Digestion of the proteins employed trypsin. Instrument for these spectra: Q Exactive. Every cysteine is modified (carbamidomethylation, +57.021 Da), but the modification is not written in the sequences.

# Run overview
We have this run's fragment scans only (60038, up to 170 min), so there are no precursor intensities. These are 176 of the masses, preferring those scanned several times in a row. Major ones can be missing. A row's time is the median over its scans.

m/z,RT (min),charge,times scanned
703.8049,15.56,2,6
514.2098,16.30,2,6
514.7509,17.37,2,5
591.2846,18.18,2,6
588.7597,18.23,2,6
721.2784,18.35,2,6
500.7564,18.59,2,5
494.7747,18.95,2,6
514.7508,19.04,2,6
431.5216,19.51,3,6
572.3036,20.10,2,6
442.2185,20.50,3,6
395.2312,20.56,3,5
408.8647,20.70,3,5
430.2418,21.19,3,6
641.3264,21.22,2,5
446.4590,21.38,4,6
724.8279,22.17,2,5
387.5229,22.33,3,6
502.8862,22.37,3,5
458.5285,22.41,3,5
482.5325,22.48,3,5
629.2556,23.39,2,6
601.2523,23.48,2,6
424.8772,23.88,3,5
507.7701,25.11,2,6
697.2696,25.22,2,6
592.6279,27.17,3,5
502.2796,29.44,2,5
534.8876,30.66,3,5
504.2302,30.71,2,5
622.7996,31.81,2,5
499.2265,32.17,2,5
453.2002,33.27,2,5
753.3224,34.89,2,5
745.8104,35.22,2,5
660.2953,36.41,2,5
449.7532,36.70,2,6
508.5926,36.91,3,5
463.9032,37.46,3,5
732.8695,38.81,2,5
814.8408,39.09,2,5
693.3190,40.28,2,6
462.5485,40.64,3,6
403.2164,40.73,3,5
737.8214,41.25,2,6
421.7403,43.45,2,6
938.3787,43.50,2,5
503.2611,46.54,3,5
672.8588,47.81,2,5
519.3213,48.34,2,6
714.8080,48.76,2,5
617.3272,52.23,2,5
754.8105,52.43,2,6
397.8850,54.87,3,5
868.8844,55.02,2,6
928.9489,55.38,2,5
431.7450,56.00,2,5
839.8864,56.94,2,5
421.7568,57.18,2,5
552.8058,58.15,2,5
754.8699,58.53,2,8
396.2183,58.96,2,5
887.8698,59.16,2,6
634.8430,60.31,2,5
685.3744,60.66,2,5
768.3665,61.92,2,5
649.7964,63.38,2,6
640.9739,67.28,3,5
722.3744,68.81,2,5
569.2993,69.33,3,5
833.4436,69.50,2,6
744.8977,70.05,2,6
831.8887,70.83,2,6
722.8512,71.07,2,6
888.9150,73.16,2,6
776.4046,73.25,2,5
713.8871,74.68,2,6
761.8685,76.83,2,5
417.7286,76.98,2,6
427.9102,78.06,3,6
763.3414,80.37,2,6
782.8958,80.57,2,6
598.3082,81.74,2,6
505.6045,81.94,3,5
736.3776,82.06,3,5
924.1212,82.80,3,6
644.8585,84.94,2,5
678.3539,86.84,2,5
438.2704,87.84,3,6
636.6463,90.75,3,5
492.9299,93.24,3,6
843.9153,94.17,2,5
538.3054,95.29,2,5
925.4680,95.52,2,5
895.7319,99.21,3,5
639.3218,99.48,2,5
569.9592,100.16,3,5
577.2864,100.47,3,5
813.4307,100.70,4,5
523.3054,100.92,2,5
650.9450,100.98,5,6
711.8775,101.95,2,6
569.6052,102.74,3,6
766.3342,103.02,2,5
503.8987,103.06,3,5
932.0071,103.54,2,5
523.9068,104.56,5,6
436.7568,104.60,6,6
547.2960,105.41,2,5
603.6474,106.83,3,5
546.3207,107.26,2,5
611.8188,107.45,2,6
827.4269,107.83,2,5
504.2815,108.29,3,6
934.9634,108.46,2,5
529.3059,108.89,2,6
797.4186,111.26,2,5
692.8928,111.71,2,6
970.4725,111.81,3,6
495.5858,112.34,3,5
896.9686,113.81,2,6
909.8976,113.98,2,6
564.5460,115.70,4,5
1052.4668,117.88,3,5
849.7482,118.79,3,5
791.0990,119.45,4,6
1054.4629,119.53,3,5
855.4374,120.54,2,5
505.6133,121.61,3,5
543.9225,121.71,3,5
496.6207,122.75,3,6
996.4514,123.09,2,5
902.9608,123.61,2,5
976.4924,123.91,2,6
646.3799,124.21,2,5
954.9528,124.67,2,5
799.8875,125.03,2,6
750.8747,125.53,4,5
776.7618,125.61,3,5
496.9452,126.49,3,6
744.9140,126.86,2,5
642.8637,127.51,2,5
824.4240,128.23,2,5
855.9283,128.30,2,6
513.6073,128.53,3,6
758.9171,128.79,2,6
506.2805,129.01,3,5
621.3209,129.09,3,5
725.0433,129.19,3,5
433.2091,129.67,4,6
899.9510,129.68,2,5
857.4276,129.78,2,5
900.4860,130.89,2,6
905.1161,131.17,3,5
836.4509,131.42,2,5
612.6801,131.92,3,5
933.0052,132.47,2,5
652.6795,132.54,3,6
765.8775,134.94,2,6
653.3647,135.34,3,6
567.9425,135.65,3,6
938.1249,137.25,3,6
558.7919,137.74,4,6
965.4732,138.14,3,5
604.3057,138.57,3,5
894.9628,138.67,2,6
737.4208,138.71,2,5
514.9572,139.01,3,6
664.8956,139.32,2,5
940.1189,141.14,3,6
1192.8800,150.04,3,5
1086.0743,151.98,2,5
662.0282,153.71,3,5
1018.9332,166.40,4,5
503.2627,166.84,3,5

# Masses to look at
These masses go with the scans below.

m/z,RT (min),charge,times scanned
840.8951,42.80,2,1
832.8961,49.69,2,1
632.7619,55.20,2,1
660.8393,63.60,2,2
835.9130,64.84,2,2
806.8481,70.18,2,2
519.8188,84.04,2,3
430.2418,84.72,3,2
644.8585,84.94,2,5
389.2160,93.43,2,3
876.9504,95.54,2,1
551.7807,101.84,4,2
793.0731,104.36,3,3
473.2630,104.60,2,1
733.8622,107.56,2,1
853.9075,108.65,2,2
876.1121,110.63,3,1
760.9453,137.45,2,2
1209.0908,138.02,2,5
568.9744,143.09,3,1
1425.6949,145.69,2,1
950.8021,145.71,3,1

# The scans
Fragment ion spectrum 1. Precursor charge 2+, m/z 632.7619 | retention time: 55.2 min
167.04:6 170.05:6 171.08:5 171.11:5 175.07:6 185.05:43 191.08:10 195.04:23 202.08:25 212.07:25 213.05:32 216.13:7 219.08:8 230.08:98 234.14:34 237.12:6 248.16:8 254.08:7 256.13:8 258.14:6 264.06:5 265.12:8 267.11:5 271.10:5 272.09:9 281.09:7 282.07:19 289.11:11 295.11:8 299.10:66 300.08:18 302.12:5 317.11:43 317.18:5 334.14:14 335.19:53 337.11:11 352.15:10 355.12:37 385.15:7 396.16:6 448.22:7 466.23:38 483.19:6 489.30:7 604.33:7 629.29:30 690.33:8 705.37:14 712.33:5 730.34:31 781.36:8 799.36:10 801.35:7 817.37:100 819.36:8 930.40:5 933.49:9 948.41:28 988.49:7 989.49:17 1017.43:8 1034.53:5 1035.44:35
Marked peaks:
234.14	y2 +SK
335.19	y3 +T
466.23	y4 +M
629.29	y5 +Y
730.34	y6 +T
817.37	y7 +S
948.41	y8 +M
1035.44	y9 +S
230.08	b2 +DN
317.11	b3 +S
216.13	y2-H2O
317.18	y3-H2O
448.22	y4-H2O
712.33	y6-H2O
799.36	y7-H2O
930.40	y8-H2O
1017.43	y9-H2O
212.07	b2-H2O
213.05	b2-NH3
299.10	b3-H2O
300.08	b3-NH3
202.08	a2
289.11	a3
191.08	SM-CO internal
219.08	SM internal
237.12	TY-CO internal
265.12	TY internal
267.11	YM-CO internal
295.11	YM internal
334.14	STY-H2O internal
352.15	STY internal
396.16	TYM internal
483.19	MSTY internal
Best match: DNSMSTYMTSK, firm

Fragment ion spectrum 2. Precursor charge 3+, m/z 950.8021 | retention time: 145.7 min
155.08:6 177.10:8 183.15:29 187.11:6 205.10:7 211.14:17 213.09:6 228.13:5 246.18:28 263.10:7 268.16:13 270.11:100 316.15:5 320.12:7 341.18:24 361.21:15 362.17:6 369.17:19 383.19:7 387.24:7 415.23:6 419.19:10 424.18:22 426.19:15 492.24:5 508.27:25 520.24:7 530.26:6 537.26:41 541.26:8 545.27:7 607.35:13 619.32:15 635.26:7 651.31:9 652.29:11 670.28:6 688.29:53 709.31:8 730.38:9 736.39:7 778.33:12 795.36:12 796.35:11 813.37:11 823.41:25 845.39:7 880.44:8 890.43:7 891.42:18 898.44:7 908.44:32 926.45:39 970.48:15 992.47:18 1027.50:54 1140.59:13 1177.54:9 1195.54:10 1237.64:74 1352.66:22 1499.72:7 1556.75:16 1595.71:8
Marked peaks:
246.18	y2 +VK
361.21	y3 +D
508.27	y4 +F
607.35	y5 +V
736.39	y6 +E
823.41	y7 +S
970.48	y8 +F
1027.50	y9 +G
1140.59	y10 +L
1237.64	y11 +P
619.32	y11^2
1352.66	y12 +D
1499.72	y13 +F
1556.75	y14 +G
813.37	b8
926.45	b9 +L
1195.54	b12 +PGD
424.18	b4-NH3
537.26	b5-NH3
651.31	b6-H2O
652.29	b6-NH3
709.31	b7-NH3
795.36	b8-H2O
796.35	b8-NH3
908.44	b9-H2O
1177.54	b12-H2O
1595.71	b16-H2O
155.08	PG internal
177.10	GF-CO internal
183.15	LP-CO internal
205.10	GF internal
211.14	LP internal
213.09	DP internal
228.13	NL internal
263.10	FD internal
268.16	LPG internal
270.11	PGD internal
316.15	SEV internal
320.12	GFD internal
362.17	VFD internal
369.17	PGDV internal
383.19	LPGD internal
415.23	PLGF internal
419.19	DVGF internal
Best match: QPTNLDGSLPGDVGFDPLGFSEVFDVK, firm

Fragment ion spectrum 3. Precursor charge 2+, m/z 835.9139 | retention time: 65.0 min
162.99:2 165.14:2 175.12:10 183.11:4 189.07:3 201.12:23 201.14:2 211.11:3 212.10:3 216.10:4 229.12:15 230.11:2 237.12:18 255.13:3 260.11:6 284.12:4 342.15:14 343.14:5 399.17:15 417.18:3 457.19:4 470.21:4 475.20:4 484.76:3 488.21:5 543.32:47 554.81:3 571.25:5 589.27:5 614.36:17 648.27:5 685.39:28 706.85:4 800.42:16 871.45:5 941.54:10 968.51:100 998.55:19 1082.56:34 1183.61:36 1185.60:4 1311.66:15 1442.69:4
Marked peaks:
175.12	y1 +R
543.32	y5
614.36	y6 +A
685.39	y7 +A
800.42	y8 +D
871.45	y9 +A
968.51	y10 +P
484.76	y10^2
1082.56	y11 +N
1183.61	y12 +T
1311.66	y14 +GA
1442.69	y15 +M
229.12	b2 +EV
417.18	b4 +MG
488.21	b5 +A
589.27	b6 +T
211.11	b2-H2O
342.15	b3-H2O
399.17	b4-H2O
470.21	b5-H2O
571.25	b6-H2O
201.12	a2
189.07	MG internal
212.10	NP internal
216.10	TN internal
230.11	GAT internal
260.11	MGA internal
284.12	PAD internal
Best match: EVMGATNPADAAPGTIR, firm

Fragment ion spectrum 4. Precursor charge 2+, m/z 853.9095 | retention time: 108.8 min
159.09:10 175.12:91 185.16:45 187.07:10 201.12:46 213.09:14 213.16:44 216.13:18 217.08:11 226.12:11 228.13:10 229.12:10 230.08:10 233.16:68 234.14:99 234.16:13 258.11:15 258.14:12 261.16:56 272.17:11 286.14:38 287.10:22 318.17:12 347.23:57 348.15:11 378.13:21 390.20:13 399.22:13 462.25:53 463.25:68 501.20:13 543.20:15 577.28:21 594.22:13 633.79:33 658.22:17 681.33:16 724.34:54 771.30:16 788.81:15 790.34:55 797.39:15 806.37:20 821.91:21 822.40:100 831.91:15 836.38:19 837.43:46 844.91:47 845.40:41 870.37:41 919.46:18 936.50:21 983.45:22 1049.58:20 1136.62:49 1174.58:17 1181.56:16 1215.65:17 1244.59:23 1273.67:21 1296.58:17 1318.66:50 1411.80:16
Marked peaks:
234.14	y2 +SK
347.23	y3 +L
462.25	y4 +D
577.28	y5 +D
724.34	y6 +F
837.43	y7 +I
936.50	y8 +V
1049.58	y9 +L
1273.67	y11 +H[Oxidation]A
230.08	b2 +DN
287.10	b3 +G
658.22	b6 +M[Oxidation]H[Oxidation]A
771.30	b7 +L
870.37	b8 +V
983.45	b9 +I
216.13	y2-H2O
919.46	y8-NH3
594.22	b6-CH4SO
806.37	b8-CH4SO
1296.58	b12-CH4SO
821.91	precursor-CH4SO^2
378.13	FDD internal
Best match: DNGM[Oxidation]H[Oxidation]ALVIFDDLSK, tentative

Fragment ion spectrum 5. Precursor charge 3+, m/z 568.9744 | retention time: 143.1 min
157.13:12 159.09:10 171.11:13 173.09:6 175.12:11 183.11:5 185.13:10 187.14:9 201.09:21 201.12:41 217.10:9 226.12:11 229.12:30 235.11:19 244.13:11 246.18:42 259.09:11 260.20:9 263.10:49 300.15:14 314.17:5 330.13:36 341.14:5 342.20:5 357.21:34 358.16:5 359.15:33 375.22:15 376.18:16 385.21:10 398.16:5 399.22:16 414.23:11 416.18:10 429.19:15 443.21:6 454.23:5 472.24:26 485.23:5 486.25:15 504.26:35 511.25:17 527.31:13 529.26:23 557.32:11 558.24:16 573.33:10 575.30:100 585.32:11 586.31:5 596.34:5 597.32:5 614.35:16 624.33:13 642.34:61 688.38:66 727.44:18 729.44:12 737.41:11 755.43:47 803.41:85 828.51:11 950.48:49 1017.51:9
Marked peaks:
246.18	y2 +VK
375.22	y3 +E
504.26	y4 +E
575.30	y5 +A
688.38	y6 +L
803.41	y7 +D
950.48	y8 +F
244.13	b2 +DK
359.15	b3 +D
472.24	b4 +I
585.32	b5 +L
642.34	b6 +G
755.43	b7 +I
1017.51	b9 +FD
357.21	y3-H2O
486.25	y4-H2O
226.12	b2-H2O
341.14	b3-H2O
454.23	b4-H2O
624.33	b6-H2O
737.41	b7-H2O
557.32	a5
614.35	a6
157.13	LA-CO internal
171.11	LG internal
173.09	AE-CO internal
185.13	LA internal
201.09	AE internal
201.12	DI-CO internal
229.12	DI internal
235.11	FD-CO internal
259.09	EE internal
263.10	FD internal
300.15	DLA internal
314.17	LAE internal
330.13	AEE internal
342.20	DIL internal
358.16	EEV internal
376.18	IFD internal
399.22	DILG internal
429.19	DLAE internal
443.21	LAEE internal
Best match: DKDILGIFDLAEEVK, firm

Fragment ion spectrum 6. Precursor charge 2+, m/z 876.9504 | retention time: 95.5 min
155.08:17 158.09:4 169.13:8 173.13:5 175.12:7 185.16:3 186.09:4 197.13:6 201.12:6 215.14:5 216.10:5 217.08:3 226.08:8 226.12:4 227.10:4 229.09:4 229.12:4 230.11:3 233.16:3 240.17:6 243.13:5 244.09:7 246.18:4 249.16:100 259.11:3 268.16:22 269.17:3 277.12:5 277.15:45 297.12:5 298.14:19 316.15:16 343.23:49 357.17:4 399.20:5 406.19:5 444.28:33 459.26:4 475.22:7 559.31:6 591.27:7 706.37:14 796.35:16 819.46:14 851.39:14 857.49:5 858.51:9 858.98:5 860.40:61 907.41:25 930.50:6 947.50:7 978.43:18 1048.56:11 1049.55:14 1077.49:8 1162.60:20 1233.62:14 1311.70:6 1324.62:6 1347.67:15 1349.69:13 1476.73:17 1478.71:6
Marked peaks:
246.18	y2 +VK
343.23	y3 +P
444.28	y4 +T
559.31	y5 +D
706.37	y6 +F
819.46	y7 +L
947.50	y8 +Q
1048.56	y9 +T
1162.60	y10 +N
1233.62	y11 +A
1347.67	y12 +N
1476.73	y13 +E
277.15	b2 +YL
406.19	b3 +E
591.27	b5 +NA
930.50	y8-NH3
249.16	a2
158.09	NA-CO internal
169.13	PV-CO internal
186.09	NA internal
197.13	PV internal
215.14	LE-CO internal
216.10	NT internal
217.08	DT internal
226.08	EN-H2O internal
230.11	TQ internal
243.13	LE internal
244.09	EN internal
357.17	LEN internal
Best match: YLENANTQLFDTPVK, good

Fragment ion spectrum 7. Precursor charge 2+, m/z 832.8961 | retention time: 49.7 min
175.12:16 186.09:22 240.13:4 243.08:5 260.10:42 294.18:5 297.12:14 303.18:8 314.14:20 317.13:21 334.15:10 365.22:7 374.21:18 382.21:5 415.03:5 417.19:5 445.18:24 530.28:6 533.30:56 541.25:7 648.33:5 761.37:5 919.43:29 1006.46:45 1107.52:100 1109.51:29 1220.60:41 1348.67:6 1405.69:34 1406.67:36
Marked peaks:
175.12	y1 +R
303.18	y2 +Q
374.21	y3 +A
761.37	y6 +NCI
919.43	y8 +GT
1006.46	y9 +S
1107.52	y10 +T
1220.60	y11 +I
1348.67	y12 +Q
1405.69	y13 +G
260.10	b2 +MQ
317.13	b3 +G
445.18	b4 +Q
243.08	b2-NH3
417.19	a4
186.09	QG internal
314.14	QGQ internal
Best match: MQGQITSGTNCIAQR, firm

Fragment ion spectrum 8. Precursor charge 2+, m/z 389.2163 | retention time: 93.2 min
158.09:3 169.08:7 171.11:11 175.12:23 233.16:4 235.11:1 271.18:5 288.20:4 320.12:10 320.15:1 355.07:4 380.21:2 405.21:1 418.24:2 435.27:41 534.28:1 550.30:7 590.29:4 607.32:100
Marked peaks:
175.12	y1 +R
288.20	y2 +L
435.27	y3 +F
550.30	y4 +D
607.32	y5 +G
171.11	b2 +GI
158.09	y1-NH3
271.18	y2-NH3
418.24	y3-NH3
590.29	y5-NH3
380.21	precursor-H2O^2
320.12	GDF internal
Best match: GIGDFLR, good

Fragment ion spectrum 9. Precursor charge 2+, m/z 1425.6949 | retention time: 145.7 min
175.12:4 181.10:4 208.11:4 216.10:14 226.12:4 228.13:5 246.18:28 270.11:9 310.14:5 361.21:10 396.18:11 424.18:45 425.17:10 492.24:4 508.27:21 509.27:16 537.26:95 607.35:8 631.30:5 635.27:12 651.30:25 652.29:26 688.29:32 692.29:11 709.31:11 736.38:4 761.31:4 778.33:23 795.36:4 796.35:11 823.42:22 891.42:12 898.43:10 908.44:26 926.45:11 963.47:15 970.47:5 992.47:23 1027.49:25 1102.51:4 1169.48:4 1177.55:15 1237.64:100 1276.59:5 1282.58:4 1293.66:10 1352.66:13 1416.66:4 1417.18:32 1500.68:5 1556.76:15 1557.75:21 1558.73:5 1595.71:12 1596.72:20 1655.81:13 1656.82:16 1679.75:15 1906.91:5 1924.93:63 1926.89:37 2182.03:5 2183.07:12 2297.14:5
The same neutral mass as scan 2, at another charge and at about the same time. Recurring here: that scan's y5, y6, y7, y8, y9, y11, y12 and y14.
Marked peaks:
246.18	y2 +VK
361.21	y3 +D
508.27	y4 +F
607.35	y5 +V
736.38	y6 +E
823.42	y7 +S
970.47	y8 +F
1027.49	y9 +G
1237.64	y11 +PL
1352.66	y12 +D
1556.76	y14 +GF
1655.81	y15 +V
1924.93	y18 +PGD
2182.03	y21 +GSL
226.12	b2 +QP
926.45	b9
1906.91	y18-H2O
208.11	b2-H2O
310.14	b3-NH3
424.18	b4-NH3
537.26	b5-NH3
651.30	b6-H2O
652.29	b6-NH3
709.31	b7-NH3
795.36	b8-H2O
796.35	b8-NH3
908.44	b9-H2O
1177.55	b12-H2O
1276.59	b13-H2O
1595.71	b16-H2O
1596.72	b16-NH3
1416.66	precursor-H2O^2
1417.18	precursor-NH3^2
216.10	TN internal
228.13	NL internal
270.11	PGD internal
631.30	PLGFSE internal
1557.75	y14 M+1
1656.82	y15 M+1
Best match: QPTNLDGSLPGDVGFDPLGFSEVFDVK, firm

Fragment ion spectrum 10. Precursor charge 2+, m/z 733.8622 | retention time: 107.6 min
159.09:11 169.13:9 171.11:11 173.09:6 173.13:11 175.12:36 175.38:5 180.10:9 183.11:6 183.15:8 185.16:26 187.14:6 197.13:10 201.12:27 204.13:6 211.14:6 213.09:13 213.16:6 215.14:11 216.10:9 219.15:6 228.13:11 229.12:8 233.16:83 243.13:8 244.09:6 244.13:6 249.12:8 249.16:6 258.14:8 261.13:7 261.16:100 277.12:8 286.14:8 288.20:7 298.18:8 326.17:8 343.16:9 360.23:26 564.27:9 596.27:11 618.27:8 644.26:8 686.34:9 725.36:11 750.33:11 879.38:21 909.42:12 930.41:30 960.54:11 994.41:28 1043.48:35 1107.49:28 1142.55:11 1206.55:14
Marked peaks:
175.12	y1 +R
288.20	y2 +L
564.27	y4 +EM[Oxidation]
750.33	y6 +AD
879.38	y7 +E
994.41	y8 +D
1107.49	y9 +L
1206.55	y10 +V
261.16	b2 +FL
360.23	b3 +V
686.34	y6-CH4SO
930.41	y8-CH4SO
1142.55	y10-CH4SO
233.16	a2
185.16	LV-CO internal
201.12	LD-CO internal
213.16	LV internal
229.12	LD internal
Best match: FLVLDEADEM[Oxidation]LR, firm

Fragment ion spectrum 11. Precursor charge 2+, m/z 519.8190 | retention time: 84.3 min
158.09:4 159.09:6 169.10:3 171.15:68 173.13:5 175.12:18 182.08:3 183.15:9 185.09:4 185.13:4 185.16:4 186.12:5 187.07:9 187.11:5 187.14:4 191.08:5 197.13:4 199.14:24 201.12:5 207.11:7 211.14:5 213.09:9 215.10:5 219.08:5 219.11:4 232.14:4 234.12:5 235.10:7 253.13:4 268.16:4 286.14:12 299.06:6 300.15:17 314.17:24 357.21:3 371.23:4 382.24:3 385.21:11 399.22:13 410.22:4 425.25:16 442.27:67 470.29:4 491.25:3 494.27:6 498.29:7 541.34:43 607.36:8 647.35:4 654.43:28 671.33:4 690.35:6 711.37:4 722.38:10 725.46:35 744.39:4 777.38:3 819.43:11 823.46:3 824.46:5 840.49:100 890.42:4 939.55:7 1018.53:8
Marked peaks:
175.12	y1 +R
232.14	y2 +G
442.27	y4 +PI
541.34	y5 +V
654.43	y6 +L
725.46	y7 +A
840.49	y8 +D
939.55	y9 +V
199.14	b2 +VV
314.17	b3 +D
385.21	b4 +A
498.29	b5 +L
158.09	y1-NH3
425.25	y4-NH3
823.46	y8-NH3
171.15	a2
357.21	a4
470.29	a5
183.15	PI-CO internal
185.13	AL internal
187.07	DA internal
187.11	VD-CO internal
197.13	VP internal
211.14	PI internal
215.10	VD internal
268.16	PIG internal
286.14	VDA internal
300.15	DAL internal
399.22	VDAL internal
Best match: VVDALVPIGR, firm

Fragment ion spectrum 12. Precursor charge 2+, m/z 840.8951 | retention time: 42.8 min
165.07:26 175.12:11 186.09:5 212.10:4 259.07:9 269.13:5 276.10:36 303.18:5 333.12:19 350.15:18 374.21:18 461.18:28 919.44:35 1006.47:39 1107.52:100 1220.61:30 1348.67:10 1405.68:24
Against scan 7, the neutral mass is about 16.00 Da heavier. Recurring here: scan 7's y2, y3, y8, y9, y10, y11, y12 and y13. Moved by the same mass: scan 7's b2 to 276.10, b3 to 333.12, b4 to 461.18.
Marked peaks:
175.12	y1 +R
303.18	y2 +Q
374.21	y3 +A
919.44	y8
1006.47	y9 +S
1107.52	y10 +T
1220.61	y11 +I
1348.67	y12 +Q
1405.68	y13 +G
276.10	b2 +M[Oxidation]Q
333.12	b3 +G
461.18	b4 +Q
212.10	b2-CH4SO
259.07	b2-NH3
269.13	b3-CH4SO
186.09	QG internal
Best match: M[Oxidation]QGQITSGTNCIAQR, firm

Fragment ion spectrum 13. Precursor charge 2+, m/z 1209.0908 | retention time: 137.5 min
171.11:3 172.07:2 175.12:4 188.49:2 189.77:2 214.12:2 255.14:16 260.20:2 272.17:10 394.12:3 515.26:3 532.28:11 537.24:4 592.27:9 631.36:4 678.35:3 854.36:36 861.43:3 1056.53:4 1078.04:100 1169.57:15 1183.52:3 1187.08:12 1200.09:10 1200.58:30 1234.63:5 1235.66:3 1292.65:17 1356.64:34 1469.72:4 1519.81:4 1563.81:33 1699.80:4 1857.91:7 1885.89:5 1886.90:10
Marked peaks:
175.12	y1 +R
272.17	y2 +P
532.28	y4 +PY
631.36	y5 +V
1563.81	y13
854.36	b8
1183.52	b11 +VTE
1885.89	b17
255.14	y2-NH3
515.26	y4-NH3
1200.09	precursor-H2O^2
1200.58	precursor-NH3^2
1886.90	b17 M+1
Best match: FDGALNVDVTEFQTNLVPYPR with a sodium ion in place of a proton (+21.982 Da); the site is not settled, tentative

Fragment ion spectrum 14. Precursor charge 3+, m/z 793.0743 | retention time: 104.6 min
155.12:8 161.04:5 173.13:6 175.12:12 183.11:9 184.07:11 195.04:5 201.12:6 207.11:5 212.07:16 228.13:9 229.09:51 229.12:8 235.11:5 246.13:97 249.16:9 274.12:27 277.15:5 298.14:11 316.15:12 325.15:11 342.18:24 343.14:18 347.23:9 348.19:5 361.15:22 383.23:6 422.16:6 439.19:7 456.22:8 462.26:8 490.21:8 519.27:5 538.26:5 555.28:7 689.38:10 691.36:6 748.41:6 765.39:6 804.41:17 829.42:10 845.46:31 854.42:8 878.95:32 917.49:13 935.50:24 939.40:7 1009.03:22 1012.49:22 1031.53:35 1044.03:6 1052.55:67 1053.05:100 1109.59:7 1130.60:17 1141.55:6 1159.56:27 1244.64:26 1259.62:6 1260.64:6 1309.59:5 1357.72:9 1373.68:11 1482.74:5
Marked peaks:
175.12	y1 +R
748.41	y6
845.46	y7 +P
1373.68	y12
765.39	y13^2 +R
829.42	y14^2 +Q
878.95	y15^2 +V
935.50	y16^2 +I
1009.03	y17^2 +F
1052.55	y18^2 +S
274.12	b2 +CL
361.15	b3 +S
1044.03	y18-NH3^2
343.14	b3-H2O
490.21	b4-H2O
246.13	a2
348.19	LSF internal
1053.05	y18^2 M+1
Best match: CLSFIVQRPTSNEPGFQLQR, firm

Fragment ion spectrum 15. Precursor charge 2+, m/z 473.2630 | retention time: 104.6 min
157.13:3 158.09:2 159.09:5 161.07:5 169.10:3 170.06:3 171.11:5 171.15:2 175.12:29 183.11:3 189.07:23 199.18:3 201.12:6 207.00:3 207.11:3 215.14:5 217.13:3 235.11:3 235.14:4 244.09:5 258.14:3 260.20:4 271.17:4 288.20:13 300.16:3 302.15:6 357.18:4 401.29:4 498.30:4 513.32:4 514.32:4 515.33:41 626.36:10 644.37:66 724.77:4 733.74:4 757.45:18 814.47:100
Marked peaks:
175.12	y1 +R
288.20	y2 +L
401.29	y3 +L
515.33	y4 +N
644.37	y5 +E
757.45	y6 +I
814.47	y7 +G
189.07	b2 +MG
302.15	b3 +I
158.09	y1-NH3
271.17	y2-NH3
498.30	y4-NH3
626.36	y5-H2O
161.07	a2
171.11	GI internal
244.09	EN internal
300.16	GIE internal
357.18	IEN internal
Best match: MGIENLLR, firm

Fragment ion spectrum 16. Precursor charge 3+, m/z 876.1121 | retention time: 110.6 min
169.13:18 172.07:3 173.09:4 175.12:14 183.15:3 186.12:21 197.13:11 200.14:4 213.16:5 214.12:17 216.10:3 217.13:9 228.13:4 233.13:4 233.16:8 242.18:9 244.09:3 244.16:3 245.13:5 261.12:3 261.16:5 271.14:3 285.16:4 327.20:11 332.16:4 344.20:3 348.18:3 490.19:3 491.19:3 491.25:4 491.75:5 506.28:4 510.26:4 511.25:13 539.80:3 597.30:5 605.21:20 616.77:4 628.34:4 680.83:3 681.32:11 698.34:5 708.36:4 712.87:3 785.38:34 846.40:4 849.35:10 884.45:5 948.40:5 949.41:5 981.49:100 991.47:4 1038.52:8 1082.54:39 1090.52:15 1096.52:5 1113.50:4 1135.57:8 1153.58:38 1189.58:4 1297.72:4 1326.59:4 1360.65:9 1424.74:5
Marked peaks:
175.12	y1 +R
510.26	y4 +SFT
597.30	y5 +S
698.34	y6 +T
785.38	y7 +S
884.45	y8 +V
981.49	y9 +P
491.25	y9^2
1082.54	y10 +T
1153.58	y11 +A
242.18	b2 +IK
846.40	b7
1090.52	b9 +PF
1189.58	b10 +V
1360.65	b12 +GN
680.83	b12^2
681.32	y6-NH3
1135.57	y11-H2O
169.13	PV-CO internal
172.07	GN internal
173.09	AT internal
197.13	PV internal
200.14	NL-CO internal
217.13	PF-CO internal
228.13	NL internal
233.13	PY-CO internal
245.13	PF internal
261.12	PY internal
271.14	VGN internal
285.16	GNL internal
344.20	PFV internal
490.19	PYND internal
605.21	PYNDD internal
628.34	PFVGNL internal
491.75	y9^2 M+1
Best match: IKPYNDDPFVGNLATPVSTSSFTR, firm

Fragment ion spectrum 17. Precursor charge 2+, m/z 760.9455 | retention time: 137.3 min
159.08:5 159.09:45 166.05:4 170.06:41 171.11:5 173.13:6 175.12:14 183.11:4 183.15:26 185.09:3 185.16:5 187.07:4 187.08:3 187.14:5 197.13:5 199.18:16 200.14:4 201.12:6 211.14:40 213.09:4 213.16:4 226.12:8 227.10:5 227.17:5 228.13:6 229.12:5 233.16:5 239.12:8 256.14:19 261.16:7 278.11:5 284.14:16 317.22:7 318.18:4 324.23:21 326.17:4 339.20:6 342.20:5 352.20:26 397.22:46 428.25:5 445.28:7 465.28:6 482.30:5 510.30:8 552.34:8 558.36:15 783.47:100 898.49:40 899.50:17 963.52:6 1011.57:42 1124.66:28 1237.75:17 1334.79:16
Marked peaks:
317.22	y3 +GIK
445.28	y4 +Q
558.36	y5 +I
783.47	y7 +PQ
898.49	y8 +D
1011.57	y9 +I
1124.66	y10 +L
1237.75	y11 +L
1334.79	y12 +P
284.14	b2 +WP
397.22	b3 +L
510.30	b4 +L
963.52	b8
428.25	y4-NH3
256.14	a2
171.11	GI internal
183.15	PL-CO internal
185.09	DP-CO internal
199.18	LL-CO internal
201.12	ID-CO internal
211.14	PL internal
213.09	DP internal
226.12	PQ internal
227.17	LL internal
229.12	ID internal
324.23	PLL internal
326.17	IDP internal
339.20	PQI internal
342.20	LID internal
552.34	PLLID internal
159.09	immonium W
Best match: WPLLIDPQIQGIK, firm

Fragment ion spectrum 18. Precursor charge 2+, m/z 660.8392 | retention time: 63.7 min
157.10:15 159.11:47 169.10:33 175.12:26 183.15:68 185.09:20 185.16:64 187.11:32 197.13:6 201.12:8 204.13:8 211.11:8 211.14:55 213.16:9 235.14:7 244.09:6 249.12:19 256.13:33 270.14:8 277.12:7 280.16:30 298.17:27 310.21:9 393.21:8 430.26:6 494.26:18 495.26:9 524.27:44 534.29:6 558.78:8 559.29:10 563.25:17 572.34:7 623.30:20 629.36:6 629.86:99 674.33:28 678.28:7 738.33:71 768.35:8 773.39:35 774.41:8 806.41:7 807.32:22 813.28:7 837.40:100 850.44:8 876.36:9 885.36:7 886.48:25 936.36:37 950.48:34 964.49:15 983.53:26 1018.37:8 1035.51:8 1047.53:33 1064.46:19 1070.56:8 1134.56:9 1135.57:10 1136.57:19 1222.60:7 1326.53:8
Marked peaks:
393.21	y3 +M[Oxidation]VK
623.30	y5 +E[Methyl]S
738.33	y6 +D
837.40	y7 +V
950.48	y8 +L
1047.53	y9 +P
524.27	y9^2
1134.56	y10 +S
187.11	b2 +VS
674.33	y6-CH4SO
886.48	y8-CH4SO
983.53	y9-CH4SO
558.78	y10-H2O^2
169.10	b2-H2O
256.13	b3-H2O
159.11	a2
280.16	SPL-H2O internal
298.17	SPL internal
310.21	PLV internal
559.29	y10-H2O^2 M+1
1135.57	y10 M+1
Best match: VSSPLVDE[Methyl]SM[Oxidation]VK, speculative; VSSPLVDESM[Oxidation]VK[Methyl], speculative

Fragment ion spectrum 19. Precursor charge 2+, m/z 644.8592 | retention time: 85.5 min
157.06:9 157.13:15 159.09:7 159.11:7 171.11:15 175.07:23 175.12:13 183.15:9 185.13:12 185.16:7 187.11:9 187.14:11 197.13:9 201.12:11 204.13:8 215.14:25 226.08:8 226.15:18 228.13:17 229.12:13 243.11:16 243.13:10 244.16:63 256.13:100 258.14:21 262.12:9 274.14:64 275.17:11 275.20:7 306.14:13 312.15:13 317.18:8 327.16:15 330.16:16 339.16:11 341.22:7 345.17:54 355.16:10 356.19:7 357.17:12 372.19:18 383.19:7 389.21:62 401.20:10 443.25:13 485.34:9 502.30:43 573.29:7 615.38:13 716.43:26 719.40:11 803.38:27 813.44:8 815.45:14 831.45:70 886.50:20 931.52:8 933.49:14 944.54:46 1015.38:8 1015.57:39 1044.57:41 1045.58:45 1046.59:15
Marked peaks:
275.17	y2 +QK
389.21	y3 +N
502.30	y4 +I
615.38	y5 +I
716.43	y6 +T
831.45	y7 +D
944.54	y8 +I
1015.57	y9 +A
175.07	b2 +SS
274.14	b3 +V
345.17	b4 +A
258.14	y2-NH3
372.19	y3-NH3
813.44	y7-H2O
157.06	b2-H2O
256.13	b3-H2O
327.16	b4-H2O
317.18	a4
157.13	AI-CO internal
159.11	SV-CO internal
171.11	VA internal
185.13	AI internal
187.11	SV internal
187.14	TI-CO internal
197.13	TI-H2O internal
201.12	ID-CO internal
215.14	TI internal
228.13	IN internal
229.12	ID internal
243.11	NQ internal
312.15	IDT-H2O internal
330.16	IDT internal
341.22	IIN internal
356.19	INQ internal
401.20	AIDT internal
443.25	IDTI internal
Best match: SSVAIDTIINQK, firm

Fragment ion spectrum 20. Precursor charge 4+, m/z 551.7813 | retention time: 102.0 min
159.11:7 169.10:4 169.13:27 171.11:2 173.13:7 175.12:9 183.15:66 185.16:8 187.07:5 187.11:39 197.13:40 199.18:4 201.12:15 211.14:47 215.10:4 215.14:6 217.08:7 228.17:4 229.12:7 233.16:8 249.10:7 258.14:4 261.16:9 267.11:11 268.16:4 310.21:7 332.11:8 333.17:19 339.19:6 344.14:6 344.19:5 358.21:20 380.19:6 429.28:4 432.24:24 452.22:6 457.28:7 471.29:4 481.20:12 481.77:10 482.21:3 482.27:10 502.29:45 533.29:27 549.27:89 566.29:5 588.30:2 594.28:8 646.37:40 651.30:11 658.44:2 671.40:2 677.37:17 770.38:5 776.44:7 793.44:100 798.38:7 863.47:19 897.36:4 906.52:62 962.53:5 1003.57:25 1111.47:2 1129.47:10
Marked peaks:
175.12	y1 +R
452.22	y4 +GYG
549.27	y5 +P
677.37	y6 +K
339.19	y6^2
776.44	y7 +V
215.10	b2 +DV
344.14	b3 +E
481.20	b4 +H
594.28	b5 +L
651.30	b6 +G
798.38	b7 +F
1129.47	b10 +TDD
1111.47	b10-H2O
187.11	a2
566.29	a5
770.38	a7
332.11	TDD internal
380.19	EHL internal
Best match: DVEHLGFTDDVVTVKPGYGR, firm

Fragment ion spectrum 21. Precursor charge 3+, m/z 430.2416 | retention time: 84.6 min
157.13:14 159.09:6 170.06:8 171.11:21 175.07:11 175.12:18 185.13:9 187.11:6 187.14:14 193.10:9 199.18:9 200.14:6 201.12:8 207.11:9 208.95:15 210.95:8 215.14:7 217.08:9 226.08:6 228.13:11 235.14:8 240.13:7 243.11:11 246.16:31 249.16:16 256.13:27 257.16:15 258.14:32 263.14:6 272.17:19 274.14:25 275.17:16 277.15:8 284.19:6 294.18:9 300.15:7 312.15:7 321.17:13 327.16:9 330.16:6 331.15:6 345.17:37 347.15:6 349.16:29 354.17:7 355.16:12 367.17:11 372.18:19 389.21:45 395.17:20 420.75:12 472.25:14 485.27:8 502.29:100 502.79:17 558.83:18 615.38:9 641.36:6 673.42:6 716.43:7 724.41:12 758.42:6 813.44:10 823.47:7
The same neutral mass as scan 19, in a different charge state. Shared peaks include scan 19's b2, b3, b4, y2, y3, y4, y5 and y6.
Marked peaks:
275.17	y2 +QK
389.21	y3 +N
502.29	y4 +I
615.38	y5 +I
716.43	y6 +T
175.07	b2 +SS
274.14	b3 +V
345.17	b4 +A
257.16	y2-H2O
258.14	y2-NH3
372.18	y3-NH3
485.27	y4-NH3
813.44	y7-H2O
256.13	b3-H2O
327.16	b4-H2O
284.19	VAI internal
300.15	AID internal
312.15	IDT-H2O internal
330.16	IDT internal
Best match: SSVAIDTIINQK, firm

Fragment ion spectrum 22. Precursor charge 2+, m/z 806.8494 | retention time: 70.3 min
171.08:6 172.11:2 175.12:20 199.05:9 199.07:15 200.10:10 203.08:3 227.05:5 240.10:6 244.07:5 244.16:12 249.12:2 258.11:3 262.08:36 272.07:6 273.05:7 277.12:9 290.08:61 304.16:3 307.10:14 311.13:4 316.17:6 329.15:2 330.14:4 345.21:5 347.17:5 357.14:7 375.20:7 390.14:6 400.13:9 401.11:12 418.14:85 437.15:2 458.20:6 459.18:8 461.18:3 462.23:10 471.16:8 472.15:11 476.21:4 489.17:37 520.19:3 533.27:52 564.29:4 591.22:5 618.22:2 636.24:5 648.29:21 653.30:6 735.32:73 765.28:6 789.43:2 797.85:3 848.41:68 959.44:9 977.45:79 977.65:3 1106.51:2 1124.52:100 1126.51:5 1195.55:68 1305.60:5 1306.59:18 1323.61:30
Marked peaks:
175.12	y1 +R
304.16	y2 +E
375.20	y3 +A
462.23	y4 +S
533.27	y5 +A
648.29	y6 +D
735.32	y7 +S
848.41	y8 +L
977.45	y9 +E
1124.52	y10 +F
1195.55	y11 +A
1323.61	y12 +Q
290.08	b2 +CE
418.14	b3 +Q
489.17	b4 +A
636.24	b5 +F
765.28	b6 +E
959.44	y9-H2O
1106.51	y10-H2O
1305.60	y12-H2O
1306.59	y12-NH3
653.30	y12-H2O^2
272.07	b2-H2O
400.13	b3-H2O
401.11	b3-NH3
471.16	b4-H2O
472.15	b4-NH3
262.08	a2
390.14	a3
461.18	a4
797.85	precursor-H2O^2
172.11	QA-CO internal
200.10	QA internal
240.10	EQ-H2O internal
249.12	FE-CO internal
258.11	EQ internal
277.12	FE internal
311.13	EQA-H2O internal
329.15	EQA internal
347.17	QAF internal
476.21	EQAF internal
Best match: CEQAFELSDASAER, firm

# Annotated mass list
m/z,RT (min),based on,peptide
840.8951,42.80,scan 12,M[Oxidation]QGQITSGTNCIAQR
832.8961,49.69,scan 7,MQGQITSGTNCIAQR
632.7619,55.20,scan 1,DNSMSTYMTSK
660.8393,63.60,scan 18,VSSPLVDE[Methyl]SM[Oxidation]VK (only a guess)
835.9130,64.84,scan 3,EVMGATNPADAAPGTIR
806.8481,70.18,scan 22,CEQAFELSDASAER
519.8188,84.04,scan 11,VVDALVPIGR
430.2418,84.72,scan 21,SSVAIDTIINQK
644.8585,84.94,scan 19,SSVAIDTIINQK
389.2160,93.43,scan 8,GIGDFLR
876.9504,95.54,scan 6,YLENANTQLFDTPVK
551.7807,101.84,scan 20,DVEHLGFTDDVVTVKPGYGR
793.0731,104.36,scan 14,CLSFIVQRPTSNEPGFQLQR
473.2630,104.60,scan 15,MGIENLLR
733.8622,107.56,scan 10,FLVLDEADEM[Oxidation]LR
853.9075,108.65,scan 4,DNGM[Oxidation]H[Oxidation]ALVIFDDLSK (uncertain)
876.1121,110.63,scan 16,IKPYNDDPFVGNLATPVSTSSFTR
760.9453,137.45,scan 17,WPLLIDPQIQGIK
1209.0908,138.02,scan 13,FDGALNVDVTEFQTNLVPYPR with a sodium ion in place of a proton (+21.982 Da); the site is not settled (only a guess)
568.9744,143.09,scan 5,DKDILGIFDLAEEVK
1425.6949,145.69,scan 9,QPTNLDGSLPGDVGFDPLGFSEVFDVK
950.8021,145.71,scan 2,QPTNLDGSLPGDVGFDPLGFSEVFDVK